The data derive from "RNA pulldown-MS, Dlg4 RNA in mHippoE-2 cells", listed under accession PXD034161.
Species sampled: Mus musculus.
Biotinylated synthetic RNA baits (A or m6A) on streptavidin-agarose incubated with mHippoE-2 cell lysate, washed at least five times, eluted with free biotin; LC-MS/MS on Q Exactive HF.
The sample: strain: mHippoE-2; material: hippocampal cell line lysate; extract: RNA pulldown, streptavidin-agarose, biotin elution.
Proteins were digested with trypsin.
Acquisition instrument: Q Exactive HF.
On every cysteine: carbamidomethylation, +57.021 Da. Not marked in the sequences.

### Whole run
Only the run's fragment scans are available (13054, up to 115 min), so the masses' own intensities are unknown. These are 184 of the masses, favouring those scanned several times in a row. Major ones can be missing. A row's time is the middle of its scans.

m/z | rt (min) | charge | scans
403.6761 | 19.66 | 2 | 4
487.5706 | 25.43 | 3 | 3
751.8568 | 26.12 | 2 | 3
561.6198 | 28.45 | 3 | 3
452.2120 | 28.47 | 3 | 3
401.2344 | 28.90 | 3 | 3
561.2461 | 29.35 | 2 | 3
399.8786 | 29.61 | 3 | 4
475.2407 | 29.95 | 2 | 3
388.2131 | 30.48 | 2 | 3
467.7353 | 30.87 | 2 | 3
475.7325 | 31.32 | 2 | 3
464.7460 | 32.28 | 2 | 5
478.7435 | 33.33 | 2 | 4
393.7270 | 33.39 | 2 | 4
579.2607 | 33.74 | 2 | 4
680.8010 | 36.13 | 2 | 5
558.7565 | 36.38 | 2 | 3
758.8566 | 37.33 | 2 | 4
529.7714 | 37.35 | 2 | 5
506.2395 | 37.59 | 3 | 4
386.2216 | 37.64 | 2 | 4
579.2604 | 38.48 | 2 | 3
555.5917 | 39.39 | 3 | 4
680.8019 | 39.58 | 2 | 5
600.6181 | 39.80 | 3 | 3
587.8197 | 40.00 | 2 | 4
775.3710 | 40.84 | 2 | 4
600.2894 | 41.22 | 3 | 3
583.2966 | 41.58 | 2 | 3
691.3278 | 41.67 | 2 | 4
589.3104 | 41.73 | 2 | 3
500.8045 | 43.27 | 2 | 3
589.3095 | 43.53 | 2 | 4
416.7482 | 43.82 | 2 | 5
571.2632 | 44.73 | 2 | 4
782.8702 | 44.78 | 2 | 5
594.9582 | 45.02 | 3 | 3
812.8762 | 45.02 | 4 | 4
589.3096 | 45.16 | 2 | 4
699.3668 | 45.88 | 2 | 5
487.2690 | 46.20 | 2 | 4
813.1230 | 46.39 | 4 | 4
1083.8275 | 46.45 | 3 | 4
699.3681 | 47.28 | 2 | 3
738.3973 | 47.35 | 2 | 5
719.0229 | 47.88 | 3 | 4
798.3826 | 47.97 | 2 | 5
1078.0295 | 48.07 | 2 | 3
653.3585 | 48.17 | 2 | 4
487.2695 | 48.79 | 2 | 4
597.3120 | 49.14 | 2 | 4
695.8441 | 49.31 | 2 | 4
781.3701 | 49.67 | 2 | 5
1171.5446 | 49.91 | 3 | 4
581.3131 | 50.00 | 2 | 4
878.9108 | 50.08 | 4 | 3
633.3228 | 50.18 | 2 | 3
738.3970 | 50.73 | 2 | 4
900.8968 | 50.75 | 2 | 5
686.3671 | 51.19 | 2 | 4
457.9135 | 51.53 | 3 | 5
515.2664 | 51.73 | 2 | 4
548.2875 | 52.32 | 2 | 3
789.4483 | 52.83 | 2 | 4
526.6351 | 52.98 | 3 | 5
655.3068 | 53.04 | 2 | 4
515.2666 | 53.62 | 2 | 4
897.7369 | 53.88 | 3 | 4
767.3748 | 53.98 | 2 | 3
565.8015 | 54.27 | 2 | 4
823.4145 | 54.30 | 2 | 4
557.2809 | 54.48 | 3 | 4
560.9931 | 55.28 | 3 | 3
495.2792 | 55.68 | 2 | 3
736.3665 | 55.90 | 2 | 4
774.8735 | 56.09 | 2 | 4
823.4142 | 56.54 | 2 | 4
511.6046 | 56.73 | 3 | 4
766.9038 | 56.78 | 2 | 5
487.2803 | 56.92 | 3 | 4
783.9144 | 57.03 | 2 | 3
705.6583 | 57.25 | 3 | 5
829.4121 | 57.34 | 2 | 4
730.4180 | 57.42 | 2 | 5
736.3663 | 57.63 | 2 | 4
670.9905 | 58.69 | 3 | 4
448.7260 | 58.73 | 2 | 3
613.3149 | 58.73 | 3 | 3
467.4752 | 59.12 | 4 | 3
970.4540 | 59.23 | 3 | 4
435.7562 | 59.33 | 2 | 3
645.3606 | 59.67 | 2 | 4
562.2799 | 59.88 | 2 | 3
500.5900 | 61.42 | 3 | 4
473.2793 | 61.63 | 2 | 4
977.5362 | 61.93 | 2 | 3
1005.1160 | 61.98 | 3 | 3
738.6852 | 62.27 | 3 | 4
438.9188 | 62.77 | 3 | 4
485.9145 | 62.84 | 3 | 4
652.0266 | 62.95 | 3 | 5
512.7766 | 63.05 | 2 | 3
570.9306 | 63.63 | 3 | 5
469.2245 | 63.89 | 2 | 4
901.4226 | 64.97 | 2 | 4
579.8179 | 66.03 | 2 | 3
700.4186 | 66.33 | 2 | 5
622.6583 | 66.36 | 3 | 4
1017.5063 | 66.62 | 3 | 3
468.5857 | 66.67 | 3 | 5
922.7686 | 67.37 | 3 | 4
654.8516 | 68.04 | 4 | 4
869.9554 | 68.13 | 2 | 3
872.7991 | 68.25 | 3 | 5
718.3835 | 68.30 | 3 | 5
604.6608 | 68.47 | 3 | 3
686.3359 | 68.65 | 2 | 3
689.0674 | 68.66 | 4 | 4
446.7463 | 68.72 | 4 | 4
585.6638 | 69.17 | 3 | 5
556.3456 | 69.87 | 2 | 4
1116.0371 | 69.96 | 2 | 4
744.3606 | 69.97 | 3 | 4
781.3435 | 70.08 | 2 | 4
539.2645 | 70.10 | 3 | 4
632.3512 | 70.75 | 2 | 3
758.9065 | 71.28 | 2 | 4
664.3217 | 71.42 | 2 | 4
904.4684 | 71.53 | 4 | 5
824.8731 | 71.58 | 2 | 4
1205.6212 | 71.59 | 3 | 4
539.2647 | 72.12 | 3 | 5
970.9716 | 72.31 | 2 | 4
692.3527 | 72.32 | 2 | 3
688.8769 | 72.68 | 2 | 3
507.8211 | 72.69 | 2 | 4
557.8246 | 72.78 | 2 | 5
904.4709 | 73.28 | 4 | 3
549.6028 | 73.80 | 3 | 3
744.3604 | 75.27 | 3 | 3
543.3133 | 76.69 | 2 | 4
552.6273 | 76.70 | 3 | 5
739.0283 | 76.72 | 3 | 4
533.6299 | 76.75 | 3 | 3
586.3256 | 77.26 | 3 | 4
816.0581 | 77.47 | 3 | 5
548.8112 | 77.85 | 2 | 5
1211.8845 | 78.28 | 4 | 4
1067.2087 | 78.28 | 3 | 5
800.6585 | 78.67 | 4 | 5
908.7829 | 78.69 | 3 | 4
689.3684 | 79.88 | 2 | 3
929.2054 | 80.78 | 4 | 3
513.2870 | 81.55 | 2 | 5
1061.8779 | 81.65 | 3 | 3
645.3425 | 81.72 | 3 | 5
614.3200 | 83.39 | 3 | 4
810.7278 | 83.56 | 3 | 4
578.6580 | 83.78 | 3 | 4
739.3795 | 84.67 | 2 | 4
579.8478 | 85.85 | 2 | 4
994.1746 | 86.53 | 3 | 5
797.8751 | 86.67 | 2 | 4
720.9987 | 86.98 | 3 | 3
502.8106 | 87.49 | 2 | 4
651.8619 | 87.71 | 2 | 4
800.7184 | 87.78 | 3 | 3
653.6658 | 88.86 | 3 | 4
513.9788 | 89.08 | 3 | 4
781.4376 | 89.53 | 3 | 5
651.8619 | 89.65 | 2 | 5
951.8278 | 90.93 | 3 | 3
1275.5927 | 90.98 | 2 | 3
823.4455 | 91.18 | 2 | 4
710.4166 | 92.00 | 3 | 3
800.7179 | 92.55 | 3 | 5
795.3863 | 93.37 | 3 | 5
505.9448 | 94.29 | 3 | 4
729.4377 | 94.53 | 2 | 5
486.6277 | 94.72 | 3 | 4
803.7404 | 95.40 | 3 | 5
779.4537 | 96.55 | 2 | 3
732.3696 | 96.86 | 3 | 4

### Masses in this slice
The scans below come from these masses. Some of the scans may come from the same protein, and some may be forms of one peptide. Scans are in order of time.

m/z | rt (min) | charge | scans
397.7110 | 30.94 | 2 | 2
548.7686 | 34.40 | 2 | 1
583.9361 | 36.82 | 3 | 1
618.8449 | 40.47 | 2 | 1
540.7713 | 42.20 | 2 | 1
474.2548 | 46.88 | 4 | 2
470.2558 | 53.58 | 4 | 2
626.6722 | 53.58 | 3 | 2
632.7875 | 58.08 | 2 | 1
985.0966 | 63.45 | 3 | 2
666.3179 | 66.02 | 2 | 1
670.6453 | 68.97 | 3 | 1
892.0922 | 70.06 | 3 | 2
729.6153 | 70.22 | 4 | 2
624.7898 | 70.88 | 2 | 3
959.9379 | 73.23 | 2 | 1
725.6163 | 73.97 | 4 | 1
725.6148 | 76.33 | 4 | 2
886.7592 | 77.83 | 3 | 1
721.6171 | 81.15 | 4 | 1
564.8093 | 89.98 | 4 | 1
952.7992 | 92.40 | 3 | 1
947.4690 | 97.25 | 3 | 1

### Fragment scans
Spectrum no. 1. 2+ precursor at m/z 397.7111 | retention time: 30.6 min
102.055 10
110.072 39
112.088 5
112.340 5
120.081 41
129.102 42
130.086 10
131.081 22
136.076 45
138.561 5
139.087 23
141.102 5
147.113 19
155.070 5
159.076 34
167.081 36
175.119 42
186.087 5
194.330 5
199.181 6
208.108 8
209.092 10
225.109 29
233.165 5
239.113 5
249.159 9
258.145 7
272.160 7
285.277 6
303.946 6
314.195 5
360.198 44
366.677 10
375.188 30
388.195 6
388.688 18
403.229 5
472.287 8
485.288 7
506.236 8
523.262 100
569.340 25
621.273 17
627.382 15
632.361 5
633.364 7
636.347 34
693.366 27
Putative peptide: TGLYGQR - very strong
Peak labels:
112.088 immonium R-NH3
131.081 a2
136.076 immonium Y
159.076 b2
175.119 y1
186.087 int(GQ)
272.160 b3
360.198 y3
506.236 y4-NH3
523.262 y4
636.347 y5
693.366 y6

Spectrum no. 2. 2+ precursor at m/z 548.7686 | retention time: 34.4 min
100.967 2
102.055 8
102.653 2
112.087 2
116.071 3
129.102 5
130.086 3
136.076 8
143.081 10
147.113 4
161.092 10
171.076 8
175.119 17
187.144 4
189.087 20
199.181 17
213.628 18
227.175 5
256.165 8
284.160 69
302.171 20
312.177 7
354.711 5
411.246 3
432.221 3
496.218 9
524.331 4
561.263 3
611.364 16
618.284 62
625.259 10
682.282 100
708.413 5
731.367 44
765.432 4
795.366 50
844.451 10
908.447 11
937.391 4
Putative peptide: STIIGESM[Oxidation]SR - very strong
Peak labels:
102.055 immonium E
112.087 immonium R-NH3
161.092 a2
171.076 b2-H2O
175.119 y1
189.087 b2
199.181 int(II-CO)
227.175 int(II)
284.160 b3-H2O
302.171 b3
432.221 y4-CH4SO
496.218 y4
561.263 y5-CH4SO
618.284 y6-CH4SO
625.259 y5
682.282 y6
731.367 y7-CH4SO
795.366 y7
844.451 y8-CH4SO
908.447 y8

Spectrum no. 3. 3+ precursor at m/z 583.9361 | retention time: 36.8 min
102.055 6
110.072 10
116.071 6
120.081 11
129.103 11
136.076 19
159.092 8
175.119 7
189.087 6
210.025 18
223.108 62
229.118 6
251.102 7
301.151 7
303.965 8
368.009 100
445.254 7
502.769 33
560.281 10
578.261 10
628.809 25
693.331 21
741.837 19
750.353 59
Putative peptide: SYNEHDDRVSFPQR - very strong
Peak labels:
102.055 immonium E
110.072 immonium H
120.081 immonium F
136.076 immonium Y
175.119 y1
223.108 a2
251.102 b2
445.254 y7++
502.769 y8++
560.281 y9++
578.261 parent-NH3+++
628.809 y10++
693.331 y11++
741.837 y12-NH3++
750.353 y12++

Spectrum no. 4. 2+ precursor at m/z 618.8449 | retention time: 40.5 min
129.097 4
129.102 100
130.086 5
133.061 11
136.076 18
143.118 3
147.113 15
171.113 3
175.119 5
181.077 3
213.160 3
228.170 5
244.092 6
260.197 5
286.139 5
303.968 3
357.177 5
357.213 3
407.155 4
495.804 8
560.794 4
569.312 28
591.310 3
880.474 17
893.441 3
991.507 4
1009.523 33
Putative peptide: VKESEIQYLK - strong
Peak labels:
129.102 y1-H2O
130.086 y1-NH3
136.076 immonium Y
147.113 y1
228.170 b2
260.197 y2
357.213 b3
560.794 y9-NH3++
569.312 y9++
880.474 y7
991.507 y8-H2O
1009.523 y8

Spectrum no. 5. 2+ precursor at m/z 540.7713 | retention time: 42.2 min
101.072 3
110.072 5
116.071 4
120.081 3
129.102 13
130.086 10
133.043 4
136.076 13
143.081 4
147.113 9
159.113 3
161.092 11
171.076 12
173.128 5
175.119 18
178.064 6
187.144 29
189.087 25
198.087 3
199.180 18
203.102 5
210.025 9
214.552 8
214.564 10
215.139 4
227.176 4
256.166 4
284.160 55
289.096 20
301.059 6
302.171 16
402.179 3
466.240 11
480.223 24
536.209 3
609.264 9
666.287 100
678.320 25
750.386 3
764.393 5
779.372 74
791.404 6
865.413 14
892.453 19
Relative to scan 2, the neutral mass is about 15.99 Da lighter. Shared peaks include scan 2's b2, b3 and y1. Shifted by that mass: scan 2's y4 to 480.223, y5 to 609.264, y6 to 666.287, y7 to 779.372, y8 to 892.453.
Putative peptide: STIIGESMSR - very strong
Peak labels:
161.092 a2
171.076 b2-H2O
175.119 y1
187.144 int(TI-CO)
189.087 b2
199.180 int(II-CO)
215.139 int(TI)
227.176 int(II)
284.160 b3-H2O
302.171 b3
480.223 y4
609.264 y5
666.287 y6
779.372 y7
892.453 y8

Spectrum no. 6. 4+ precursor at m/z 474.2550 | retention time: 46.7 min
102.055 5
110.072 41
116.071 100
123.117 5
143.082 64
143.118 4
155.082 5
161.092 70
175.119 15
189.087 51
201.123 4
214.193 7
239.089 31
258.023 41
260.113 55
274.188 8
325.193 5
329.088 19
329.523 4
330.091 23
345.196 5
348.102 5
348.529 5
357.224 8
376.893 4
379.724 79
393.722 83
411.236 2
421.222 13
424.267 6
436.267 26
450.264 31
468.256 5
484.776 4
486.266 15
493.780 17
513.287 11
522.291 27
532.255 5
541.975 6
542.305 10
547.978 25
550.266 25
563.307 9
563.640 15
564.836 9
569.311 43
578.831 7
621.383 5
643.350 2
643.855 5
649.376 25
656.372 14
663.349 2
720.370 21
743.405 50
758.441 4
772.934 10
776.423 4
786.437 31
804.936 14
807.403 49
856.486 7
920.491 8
Putative peptide: STPGLRPQHLSGLEM[Oxidation]VR - very strong
Peak labels:
102.055 immonium E
110.072 immonium H
161.092 a2
175.119 y1
189.087 b2
274.188 y2
357.224 y3-CH4SO
421.222 y3
424.267 int(PGLR)
486.266 y4-CH4SO
532.255 y4-H2O
550.266 y4
569.311 y15+++
649.376 int(PGLRPQ)
656.372 y6-CH4SO
663.349 y5
720.370 y6
743.405 y7-CH4SO
772.934 y14-CH4SO++
776.423 y13++
804.936 y14++
807.403 y7
856.486 y8-CH4SO
920.491 y8

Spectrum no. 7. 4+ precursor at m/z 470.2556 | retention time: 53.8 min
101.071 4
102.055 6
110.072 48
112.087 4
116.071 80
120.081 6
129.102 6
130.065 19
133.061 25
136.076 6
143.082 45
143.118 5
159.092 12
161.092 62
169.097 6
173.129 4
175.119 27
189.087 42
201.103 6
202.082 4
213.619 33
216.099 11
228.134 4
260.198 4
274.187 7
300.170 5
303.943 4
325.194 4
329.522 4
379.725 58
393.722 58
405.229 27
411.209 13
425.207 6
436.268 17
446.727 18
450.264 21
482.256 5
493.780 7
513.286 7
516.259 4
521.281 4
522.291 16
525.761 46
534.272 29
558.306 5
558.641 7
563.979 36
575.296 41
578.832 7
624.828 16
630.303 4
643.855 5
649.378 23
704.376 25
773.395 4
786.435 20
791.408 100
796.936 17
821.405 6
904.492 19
Compared with scan 6, this peptide measures about 16.00 Da lighter. Shared peaks include that scan's b2, y1 and y2. Moved by the same mass: scan 6's y3 to 405.229, y4 to 534.272, y6 to 704.376, y7 to 791.408, y8 to 904.492.
Putative peptide: STPGLRPQHLSGLEMVR - very strong
Peak labels:
101.071 immonium Q
102.055 immonium E
110.072 immonium H
112.087 immonium R-NH3
161.092 a2
175.119 y1
189.087 b2
274.187 y2
405.229 y3
516.259 y4-H2O
521.281 y9++
534.272 y4
563.979 y15+++
624.828 y11-H2O++
649.378 int(PGLRPQ)
704.376 y6
773.395 y7-H2O
791.408 y7
796.936 y14++
904.492 y8

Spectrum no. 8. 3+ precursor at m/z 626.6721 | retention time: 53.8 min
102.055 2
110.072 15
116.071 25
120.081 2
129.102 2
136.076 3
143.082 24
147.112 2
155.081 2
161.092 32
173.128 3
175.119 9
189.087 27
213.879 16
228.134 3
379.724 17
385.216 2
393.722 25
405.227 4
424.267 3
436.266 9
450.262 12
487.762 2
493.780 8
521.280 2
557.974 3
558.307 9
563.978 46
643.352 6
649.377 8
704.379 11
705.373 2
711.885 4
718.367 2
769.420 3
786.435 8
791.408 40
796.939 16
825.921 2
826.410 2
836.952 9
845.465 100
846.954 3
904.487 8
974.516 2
Same neutral mass as scan 7, at another charge and at about the same time. Recurring here: scan 7's y1, y3, y6, y7, y8, y9++, y14++ and y15+++.
Putative peptide: STPGLRPQHLSGLEMVR - very strong
Peak labels:
102.055 immonium E
110.072 immonium H
155.081 int(PG)
161.092 a2
175.119 y1
189.087 b2
405.227 y3
424.267 int(PGLR)
487.762 b9++
521.280 y9++
563.978 y15+++
649.377 int(PGLRPQ)
704.379 y6
711.885 y12++
791.408 y7
796.939 y14++
836.952 y15-NH3++
845.465 y15++
904.487 y8
974.516 b9

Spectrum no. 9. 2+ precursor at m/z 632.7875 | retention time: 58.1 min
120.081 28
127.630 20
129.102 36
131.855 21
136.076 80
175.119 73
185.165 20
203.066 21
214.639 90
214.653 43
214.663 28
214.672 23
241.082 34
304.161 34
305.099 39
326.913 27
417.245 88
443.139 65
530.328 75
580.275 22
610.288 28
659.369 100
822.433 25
Putative peptide: [Gln->pyro-Glu]-QESDYEILER - very strong
Peak labels:
136.076 immonium Y
175.119 y1
203.066 int(SD)
241.082 b2
304.161 y2
417.245 y3
443.139 b4
530.328 y4
659.369 y5
822.433 y6

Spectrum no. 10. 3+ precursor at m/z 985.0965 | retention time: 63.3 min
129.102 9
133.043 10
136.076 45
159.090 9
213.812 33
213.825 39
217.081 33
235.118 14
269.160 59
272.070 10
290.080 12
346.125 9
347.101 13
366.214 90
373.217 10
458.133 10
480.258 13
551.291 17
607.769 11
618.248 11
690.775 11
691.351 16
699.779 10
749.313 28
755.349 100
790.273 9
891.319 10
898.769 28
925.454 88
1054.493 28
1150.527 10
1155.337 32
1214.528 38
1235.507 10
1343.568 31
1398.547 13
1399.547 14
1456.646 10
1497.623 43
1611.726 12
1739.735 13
Putative peptide: SEEEEDATKDTYVIECEGIGM[Oxidation]ANPHL - very strong
Peak labels:
133.043 immonium C(cam)
136.076 immonium Y
217.081 b2
235.118 int(PH)
269.160 y2
272.070 int(EC-H2O)
290.080 int(EC)
346.125 b3
347.101 int(CEG)
366.214 y3
480.258 y4
551.291 y5
607.769 y11++
618.248 b11++
690.775 b12-H2O++
691.351 y7-CH4SO
699.779 b12++
749.313 b13++
755.349 y7
790.273 b7
891.319 b8
925.454 y9
1054.493 y10
1150.527 y11-CH4SO
1214.528 y11
1343.568 y12
1398.547 b12
1399.547 b12 isotope
1456.646 y13
1497.623 b13
1739.735 b15

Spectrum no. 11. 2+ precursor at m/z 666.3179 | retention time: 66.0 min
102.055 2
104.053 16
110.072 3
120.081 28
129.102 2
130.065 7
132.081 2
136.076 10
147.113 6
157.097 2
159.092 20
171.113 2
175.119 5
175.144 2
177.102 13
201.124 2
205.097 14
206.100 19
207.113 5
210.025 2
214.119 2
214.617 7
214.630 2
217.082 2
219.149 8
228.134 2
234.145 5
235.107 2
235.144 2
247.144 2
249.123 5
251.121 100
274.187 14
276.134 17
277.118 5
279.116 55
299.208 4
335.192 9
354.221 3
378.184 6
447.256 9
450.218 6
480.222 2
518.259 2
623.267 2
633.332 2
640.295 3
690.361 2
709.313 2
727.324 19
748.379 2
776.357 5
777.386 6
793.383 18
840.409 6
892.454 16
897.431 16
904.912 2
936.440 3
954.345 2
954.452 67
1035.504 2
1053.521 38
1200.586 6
Putative peptide: no confident match

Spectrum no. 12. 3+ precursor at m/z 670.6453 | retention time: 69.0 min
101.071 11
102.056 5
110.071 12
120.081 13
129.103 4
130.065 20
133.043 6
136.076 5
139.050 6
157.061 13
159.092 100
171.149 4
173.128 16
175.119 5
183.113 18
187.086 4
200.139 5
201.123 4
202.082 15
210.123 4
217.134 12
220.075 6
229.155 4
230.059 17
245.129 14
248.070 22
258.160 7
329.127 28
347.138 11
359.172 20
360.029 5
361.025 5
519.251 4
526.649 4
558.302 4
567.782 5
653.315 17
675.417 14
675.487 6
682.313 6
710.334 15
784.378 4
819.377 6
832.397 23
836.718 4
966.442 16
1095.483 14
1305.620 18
Putative peptide: CSVPFNPIEFHYENTR - very strong
Peak labels:
102.056 immonium E
110.071 immonium H
120.081 immonium F
133.043 a1
136.076 immonium Y
175.119 y1
217.134 int(PF-CO)
220.075 a2
230.059 b2-H2O
245.129 int(PF)
248.070 b2
329.127 b3-H2O
347.138 b3
359.172 int(PFN)
519.251 y4
653.315 y10++
682.313 y5
710.334 y11++
819.377 y6
832.397 y13++
966.442 y7
1095.483 y8
1305.620 y10

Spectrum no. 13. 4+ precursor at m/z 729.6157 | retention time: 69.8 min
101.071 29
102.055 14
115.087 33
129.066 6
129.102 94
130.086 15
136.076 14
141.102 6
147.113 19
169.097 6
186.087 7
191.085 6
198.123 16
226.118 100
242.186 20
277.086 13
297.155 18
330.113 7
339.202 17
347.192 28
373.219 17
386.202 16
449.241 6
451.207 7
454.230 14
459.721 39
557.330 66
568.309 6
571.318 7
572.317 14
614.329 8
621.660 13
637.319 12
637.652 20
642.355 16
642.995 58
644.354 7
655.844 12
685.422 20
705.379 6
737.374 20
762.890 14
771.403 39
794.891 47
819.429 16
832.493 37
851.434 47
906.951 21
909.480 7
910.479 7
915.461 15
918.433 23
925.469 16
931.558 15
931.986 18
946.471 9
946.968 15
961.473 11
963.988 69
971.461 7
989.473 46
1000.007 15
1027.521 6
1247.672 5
Putative peptide: LKGGTNAEM[Oxidation]APQIDYTM[Oxidation]MVFKPIAEK - weak / LKGGTNAEM[Oxidation]APQIDYTMM[Oxidation]VFKPIAEK - weak
Too few site-determining ions to place the modification firmly.
Peak labels (first sequence):
101.071 immonium Q
102.055 immonium E
129.102 y1-H2O
130.086 y1-NH3
136.076 immonium Y
141.102 b3-H2O++
147.113 y1
169.097 int(AP)
186.087 int(NA)
198.123 int(PQ-CO)
226.118 int(PQ)
242.186 b2
277.086 int(EM[Oxidation])
297.155 int(APQ)
339.202 b4-NH3
347.192 y3
386.202 b8++
451.207 b9-NH3++
454.230 int(PQID)
459.721 b9++
557.330 y5
571.318 b6
642.355 b7
642.995 y16+++
655.844 y11++
685.422 y6
705.379 y12-CH4SO++
737.374 y12++
762.890 y13-CH4SO++
771.403 b8
794.891 y13++
819.429 y14-CH4SO++
832.493 y7
851.434 y14++
906.951 y15-NH3++
915.461 y15++
918.433 b9
925.469 b10-CH4SO
931.558 y8
931.986 y16-CH4SO++
961.473 a10
963.988 y16++
971.461 b10-H2O
989.473 b10

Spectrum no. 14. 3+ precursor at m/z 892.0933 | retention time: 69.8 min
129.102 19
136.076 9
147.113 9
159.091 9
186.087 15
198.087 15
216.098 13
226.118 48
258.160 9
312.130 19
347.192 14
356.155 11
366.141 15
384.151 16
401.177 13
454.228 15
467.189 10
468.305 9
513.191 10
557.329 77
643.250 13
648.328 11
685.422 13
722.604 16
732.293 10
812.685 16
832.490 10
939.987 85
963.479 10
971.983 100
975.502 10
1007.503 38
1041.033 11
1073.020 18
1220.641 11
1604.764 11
Putative peptide: GGTNAEMAPQIDYTM[Oxidation]M[Oxidation]VFKPIAEK - strong
Peak labels:
129.102 y1-H2O
136.076 immonium Y
147.113 y1
186.087 int(NA)
198.087 b3-H2O
216.098 b3
226.118 int(PQ)
312.130 b4-H2O
347.192 y3
384.151 b5-NH3
401.177 b5
454.228 int(PQID)
513.191 b6-NH3
557.329 y5
643.250 b7-H2O
685.422 y6
732.293 b8
832.490 y7
939.987 y16-CH4SO++
963.479 y16-NH3++
971.983 y16++
975.502 y17-CH4SO++
1007.503 y17++
1073.020 y18++
1604.764 y13

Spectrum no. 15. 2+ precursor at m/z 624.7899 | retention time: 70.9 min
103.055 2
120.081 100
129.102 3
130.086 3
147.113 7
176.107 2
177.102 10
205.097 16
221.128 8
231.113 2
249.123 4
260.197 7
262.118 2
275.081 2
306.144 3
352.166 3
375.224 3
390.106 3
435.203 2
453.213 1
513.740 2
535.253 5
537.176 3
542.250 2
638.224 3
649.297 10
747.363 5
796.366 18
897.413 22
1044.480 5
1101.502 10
Putative peptide: FGFTFNCDIK - very strong
Peak labels:
120.081 immonium F
129.102 y1-H2O
130.086 y1-NH3
147.113 y1
177.102 a2
205.097 b2
221.128 int(FT-CO)
231.113 int(FT-H2O)
249.123 int(FT)
260.197 y2
262.118 int(FN)
275.081 int(NC)
306.144 int(GFT)
352.166 b3
375.224 y3
390.106 int(NCD)
435.203 b4-H2O
453.213 b4
513.740 y8-H2O++
535.253 y4
537.176 int(FNCD)
542.250 y9-H2O++
649.297 y5
796.366 y6
897.413 y7
1044.480 y8
1101.502 y9

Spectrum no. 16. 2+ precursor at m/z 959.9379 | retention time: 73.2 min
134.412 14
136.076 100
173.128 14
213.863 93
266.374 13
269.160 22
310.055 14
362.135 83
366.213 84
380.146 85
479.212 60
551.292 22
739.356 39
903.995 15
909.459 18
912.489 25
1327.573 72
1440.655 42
Relative to scan 10, the neutral mass is about 1034.41 Da lighter. The peaks in common include scan 10's y2, y3 and y5.
Putative peptide: DTYVIECEGIGMANPHL - very strong
Peak labels:
136.076 immonium Y
269.160 y2
362.135 b3-H2O
366.213 y3
380.146 b3
479.212 b4
551.292 y5
739.356 y7
909.459 y9
1327.573 y12
1440.655 y13

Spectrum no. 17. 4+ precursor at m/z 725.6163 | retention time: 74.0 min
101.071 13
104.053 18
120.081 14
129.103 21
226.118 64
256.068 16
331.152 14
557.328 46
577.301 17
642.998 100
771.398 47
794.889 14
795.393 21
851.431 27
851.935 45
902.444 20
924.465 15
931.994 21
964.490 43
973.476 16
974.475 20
Putative peptide: LKGGTNAEMAPQIDYTMM[Oxidation]VFKPIAEK - weak / LKGGTNAEMAPQIDYTM[Oxidation]MVFKPIAEK - weak
Too few site-determining ions to place the modification firmly.
Peak labels (first sequence):
101.071 immonium Q
104.053 immonium M
120.081 immonium F
129.103 y1-H2O
226.118 int(PQ)
557.328 y5
642.998 y16+++
771.398 b8
794.889 y13++
795.393 y13++ isotope
851.431 y14++
851.935 y14++ isotope
902.444 b9
973.476 b10

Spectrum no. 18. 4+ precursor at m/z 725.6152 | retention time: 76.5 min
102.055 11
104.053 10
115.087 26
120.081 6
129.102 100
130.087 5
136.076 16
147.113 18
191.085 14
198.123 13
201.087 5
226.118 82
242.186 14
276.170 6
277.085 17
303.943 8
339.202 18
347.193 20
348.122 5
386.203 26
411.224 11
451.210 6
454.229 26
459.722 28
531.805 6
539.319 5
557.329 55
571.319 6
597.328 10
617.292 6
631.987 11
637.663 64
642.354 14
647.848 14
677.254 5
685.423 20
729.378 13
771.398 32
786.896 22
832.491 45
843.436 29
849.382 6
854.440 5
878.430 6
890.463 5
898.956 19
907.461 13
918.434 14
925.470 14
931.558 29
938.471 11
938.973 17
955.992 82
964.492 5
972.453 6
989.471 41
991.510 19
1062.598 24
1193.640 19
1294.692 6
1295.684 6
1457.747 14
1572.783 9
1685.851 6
Compared with scan 14, this peptide measures about 225.17 Da heavier. Shared peaks include scan 14's y1, y3, y5, y6 and y7.
Putative peptide: LKGGTNAEM[Oxidation]APQIDYTMMVFKPIAEK - very strong
Peak labels:
102.055 immonium E
104.053 immonium M
120.081 immonium F
129.102 y1-H2O
130.087 y1-NH3
136.076 immonium Y
147.113 y1
198.123 int(PQ-CO)
201.087 int(AE)
226.118 int(PQ)
242.186 b2
276.170 int(FK)
277.085 int(EM[Oxidation])
339.202 b4-NH3
347.193 y3
348.122 int(AEM[Oxidation])
386.203 b8++
411.224 int(PIAE)
451.210 b9-NH3++
454.229 int(PQID)
459.722 b9++
531.805 y9++
539.319 y5-H2O
557.329 y5
571.319 b6
597.328 y10++
617.292 int(PQIDY)
637.663 y16+++
642.354 b7
647.848 y11++
685.423 y6
729.378 y12++
771.398 b8
786.896 y13++
832.491 y7
843.436 y14++
854.440 b9-CH4SO
898.956 y15-NH3++
907.461 y15++
918.434 b9
925.470 b10-CH4SO
931.558 y8
955.992 y16++
972.453 b10-NH3
989.471 b10
991.510 y17++
1062.598 y9
1193.640 y10
1294.692 y11
1457.747 y12
1572.783 y13
1685.851 y14

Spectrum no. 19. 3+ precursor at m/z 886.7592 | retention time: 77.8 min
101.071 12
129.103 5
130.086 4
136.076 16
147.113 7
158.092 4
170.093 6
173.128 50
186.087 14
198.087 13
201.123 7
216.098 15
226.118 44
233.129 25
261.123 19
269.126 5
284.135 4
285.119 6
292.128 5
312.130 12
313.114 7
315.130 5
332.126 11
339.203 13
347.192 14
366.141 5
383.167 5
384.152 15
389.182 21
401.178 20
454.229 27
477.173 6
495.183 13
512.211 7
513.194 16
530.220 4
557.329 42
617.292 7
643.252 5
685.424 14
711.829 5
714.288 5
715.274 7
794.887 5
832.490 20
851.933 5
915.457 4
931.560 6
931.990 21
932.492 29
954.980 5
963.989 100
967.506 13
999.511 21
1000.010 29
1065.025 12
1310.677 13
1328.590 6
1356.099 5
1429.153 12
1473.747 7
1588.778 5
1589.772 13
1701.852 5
Compared with scan 14, this peptide measures about 16.00 Da lighter. Recurring here: that scan's b3, b5, y1, y3, y5, y6 and y7. Moved by the same mass, divided by the ion's charge: that scan's y13 to 1588.778, y16++ to 963.989, y17++ to 999.511, y18++ to 1065.025.
Putative peptide: GGTNAEMAPQIDYTMM[Oxidation]VFKPIAEK - moderate / GGTNAEMAPQIDYTM[Oxidation]MVFKPIAEK - very weak
Too few site-determining ions to place the modification firmly.
Peak labels (first sequence):
101.071 immonium Q
129.103 y1-H2O
130.086 y1-NH3
136.076 immonium Y
147.113 y1
158.092 int(NA-CO)
186.087 int(NA)
198.087 b3-H2O
216.098 b3
226.118 int(PQ)
312.130 b4-H2O
313.114 b4-NH3
315.130 int(NAE)
332.126 int(AEM)
339.203 int(PQI)
347.192 y3
383.167 b5-H2O
384.152 b5-NH3
401.178 b5
454.229 int(PQID)
512.211 b6-H2O
513.194 b6-NH3
530.220 b6
557.329 y5
617.292 int(PQIDY)
643.252 b7-H2O
685.424 y6
714.288 b8-H2O
715.274 b8-NH3
794.887 y13++
832.490 y7
915.457 y15++
931.560 y8
931.990 y16-CH4SO++
932.492 y16-CH4SO++ isotope
954.980 y16-H2O++
963.989 y16++
967.506 y17-CH4SO++
999.511 y17++
1000.010 y17++ isotope
1065.025 y18++
1310.677 y11
1473.747 y12
1588.778 y13
1701.852 y14

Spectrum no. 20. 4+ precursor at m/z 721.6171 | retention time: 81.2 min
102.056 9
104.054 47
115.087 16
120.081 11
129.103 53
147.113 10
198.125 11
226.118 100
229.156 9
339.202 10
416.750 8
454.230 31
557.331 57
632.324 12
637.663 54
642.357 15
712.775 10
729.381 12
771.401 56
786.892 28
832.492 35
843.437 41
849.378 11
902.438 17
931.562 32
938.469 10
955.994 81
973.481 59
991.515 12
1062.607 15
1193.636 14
Compared with scan 18, this peptide measures about 15.99 Da lighter. Shared peaks include that scan's y9, y10, y12++, y13++, y14++, y16++, y16+++ and y17++. Shifted by that mass: scan 18's b9 to 902.438, b10 to 973.481.
Putative peptide: LKGGTNAEMAPQIDYTMMVFKPIAEK - very strong
Peak labels:
102.056 immonium E
104.054 immonium M
120.081 immonium F
129.103 y1-H2O
147.113 y1
198.125 int(PQ-CO)
226.118 int(PQ)
339.202 b4-NH3
416.750 y7++
454.230 int(PQID)
557.331 y5
637.663 y16+++
642.357 b7
729.381 y12++
771.401 b8
786.892 y13++
832.492 y7
843.437 y14++
902.438 b9
931.562 y8
955.994 y16++
973.481 b10
991.515 y17++
1062.607 y9
1193.636 y10

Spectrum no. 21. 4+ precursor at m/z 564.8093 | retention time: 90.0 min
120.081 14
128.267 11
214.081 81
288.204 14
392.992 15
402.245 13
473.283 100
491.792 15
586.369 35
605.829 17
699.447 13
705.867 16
Putative peptide: RGVNADKVGIEAAEM[Oxidation]LLANLR - strong
Peak labels:
288.204 y2
402.245 y3
473.283 y4
586.369 y5
605.829 b12++
699.447 y6
705.867 b14++

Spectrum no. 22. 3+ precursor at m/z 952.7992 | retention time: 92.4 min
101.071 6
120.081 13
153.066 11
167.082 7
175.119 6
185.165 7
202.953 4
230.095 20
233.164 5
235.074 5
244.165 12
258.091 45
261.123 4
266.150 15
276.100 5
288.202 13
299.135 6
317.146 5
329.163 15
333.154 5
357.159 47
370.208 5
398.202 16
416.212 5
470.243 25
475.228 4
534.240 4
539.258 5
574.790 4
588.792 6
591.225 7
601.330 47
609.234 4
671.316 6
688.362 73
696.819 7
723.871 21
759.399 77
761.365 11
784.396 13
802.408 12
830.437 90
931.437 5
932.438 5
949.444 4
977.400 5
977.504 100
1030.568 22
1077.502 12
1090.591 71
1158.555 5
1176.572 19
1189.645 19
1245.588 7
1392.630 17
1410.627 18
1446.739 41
Putative peptide: TAGSVCLLM[Oxidation]QVSM[Oxidation]PCVLFAASPSELR - very strong
Peak labels:
101.071 immonium Q
120.081 immonium F
175.119 y1
230.095 int(PC-CO)
235.074 int(SM[Oxidation])
258.091 int(PC)
276.100 int(M[Oxidation]Q)
288.202 y2
299.135 b4-H2O
317.146 b4
357.159 int(PCV)
398.202 b5-H2O
416.212 b5
470.243 int(PCVL)
534.240 int(CLLM[Oxidation])
601.330 y5
671.316 b7-H2O
688.362 y6
723.871 y13++
759.399 y7
784.396 b8-H2O
802.408 b8
830.437 y8
931.437 b9-H2O
932.438 b9-H2O isotope
949.444 b9
977.504 y9
1077.502 b10
1090.591 y10
1158.555 b11-H2O
1176.572 b11
1189.645 y11
1245.588 b12-H2O
1392.630 b13-H2O
1410.627 b13
1446.739 y13

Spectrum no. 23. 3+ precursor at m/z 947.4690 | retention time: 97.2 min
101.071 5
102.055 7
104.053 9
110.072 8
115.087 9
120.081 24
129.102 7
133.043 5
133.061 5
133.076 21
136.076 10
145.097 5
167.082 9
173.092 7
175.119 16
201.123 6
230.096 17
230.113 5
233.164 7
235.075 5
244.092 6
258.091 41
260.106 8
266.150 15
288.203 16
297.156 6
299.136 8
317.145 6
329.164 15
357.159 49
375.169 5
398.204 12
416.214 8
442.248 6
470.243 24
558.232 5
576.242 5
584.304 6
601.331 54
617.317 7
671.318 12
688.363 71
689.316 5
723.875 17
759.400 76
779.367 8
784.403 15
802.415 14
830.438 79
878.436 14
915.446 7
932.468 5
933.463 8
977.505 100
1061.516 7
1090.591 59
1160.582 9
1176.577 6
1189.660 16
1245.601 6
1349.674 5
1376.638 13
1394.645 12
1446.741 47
Relative to scan 22, the neutral mass is about 15.99 Da lighter. Recurring here: that scan's y6, y7, y8, y9, y10, y11, y13 and y13++. Shifted by that mass: scan 22's b10 to 1061.516, b11 to 1160.582, b13 to 1394.645.
Putative peptide: TAGSVCLLMQVSM[Oxidation]PCVLFAASPSELR - strong
Peak labels:
101.071 immonium Q
102.055 immonium E
104.053 immonium M
120.081 immonium F
133.043 immonium C(cam)
145.097 a2
173.092 b2
175.119 y1
230.096 int(PC-CO)
230.113 b3
235.075 int(SM[Oxidation])
258.091 int(PC)
260.106 int(VC)
288.203 y2
299.136 b4-H2O
317.145 b4
357.159 int(PCV)
398.204 b5-H2O
416.214 b5
470.243 int(PCVL)
558.232 b6-H2O
576.242 b6
584.304 y5-NH3
601.331 y5
617.317 int(PCVLF)
671.318 b7-H2O
688.363 y6
723.875 y13++
759.400 y7
784.403 b8-H2O
802.415 b8
830.438 y8
915.446 b9-H2O
977.505 y9
1061.516 b10
1090.591 y10
1160.582 b11
1189.660 y11
1376.638 b13-H2O
1394.645 b13
1446.741 y13

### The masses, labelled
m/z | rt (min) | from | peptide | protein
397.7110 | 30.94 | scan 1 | TGLYGQR | Ighmbp2
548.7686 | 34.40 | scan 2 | STIIGESM[Oxidation]SR | Rars1
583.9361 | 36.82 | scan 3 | SYNEHDDRVSFPQR | Nxf1
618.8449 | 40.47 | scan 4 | VKESEIQYLK | Mprip
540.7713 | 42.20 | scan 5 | STIIGESMSR | Rars1
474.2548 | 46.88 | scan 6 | STPGLRPQHLSGLEM[Oxidation]VR | RtcA
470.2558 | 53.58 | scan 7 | STPGLRPQHLSGLEMVR | RtcA
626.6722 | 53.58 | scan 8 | STPGLRPQHLSGLEMVR | RtcA
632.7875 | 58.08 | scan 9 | [Gln->pyro-Glu]-QESDYEILER | Iars1
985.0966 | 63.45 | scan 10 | SEEEEDATKDTYVIECEGIGM[Oxidation]ANPHL | RtcA
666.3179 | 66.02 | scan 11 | no label | -
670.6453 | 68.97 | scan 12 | CSVPFNPIEFHYENTR | Nxf1
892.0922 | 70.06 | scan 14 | GGTNAEMAPQIDYTM[Oxidation]M[Oxidation]VFKPIAEK | RtcA
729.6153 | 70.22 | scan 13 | LKGGTNAEM[Oxidation]APQIDYTM[Oxidation]MVFKPIAEK (site uncertain) | RtcA
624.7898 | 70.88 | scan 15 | FGFTFNCDIK | RtcA
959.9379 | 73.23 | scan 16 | DTYVIECEGIGMANPHL | RtcA
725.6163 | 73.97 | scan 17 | LKGGTNAEMAPQIDYTMM[Oxidation]VFKPIAEK (site uncertain) | RtcA
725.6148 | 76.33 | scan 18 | LKGGTNAEM[Oxidation]APQIDYTMMVFKPIAEK | RtcA
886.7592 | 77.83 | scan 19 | GGTNAEMAPQIDYTMM[Oxidation]VFKPIAEK (site uncertain) | RtcA
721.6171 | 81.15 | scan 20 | LKGGTNAEMAPQIDYTMMVFKPIAEK | RtcA
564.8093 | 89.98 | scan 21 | RGVNADKVGIEAAEM[Oxidation]LLANLR | RtcA
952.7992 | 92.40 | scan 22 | TAGSVCLLM[Oxidation]QVSM[Oxidation]PCVLFAASPSELR | RtcA
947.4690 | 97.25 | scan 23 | TAGSVCLLMQVSM[Oxidation]PCVLFAASPSELR | RtcA

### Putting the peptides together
- Scans 3 and 12: 2 peptides of Nuclear RNA export factor 1 (Nxf1, Q99JX7). These scans cover residues 7-20 and 142-157 of its 618 residues.
- Scans 6, 7, 8, 10, 13, 14, 15, 16, 17, 18, 19, 20, 21, 22 and 23: 8 peptides of RNA 3'-terminal phosphate cyclase (RtcA, Q9D7H3). These scans cover residues 44-60, 95-156, 266-286 and 341-366 of its 366 residues.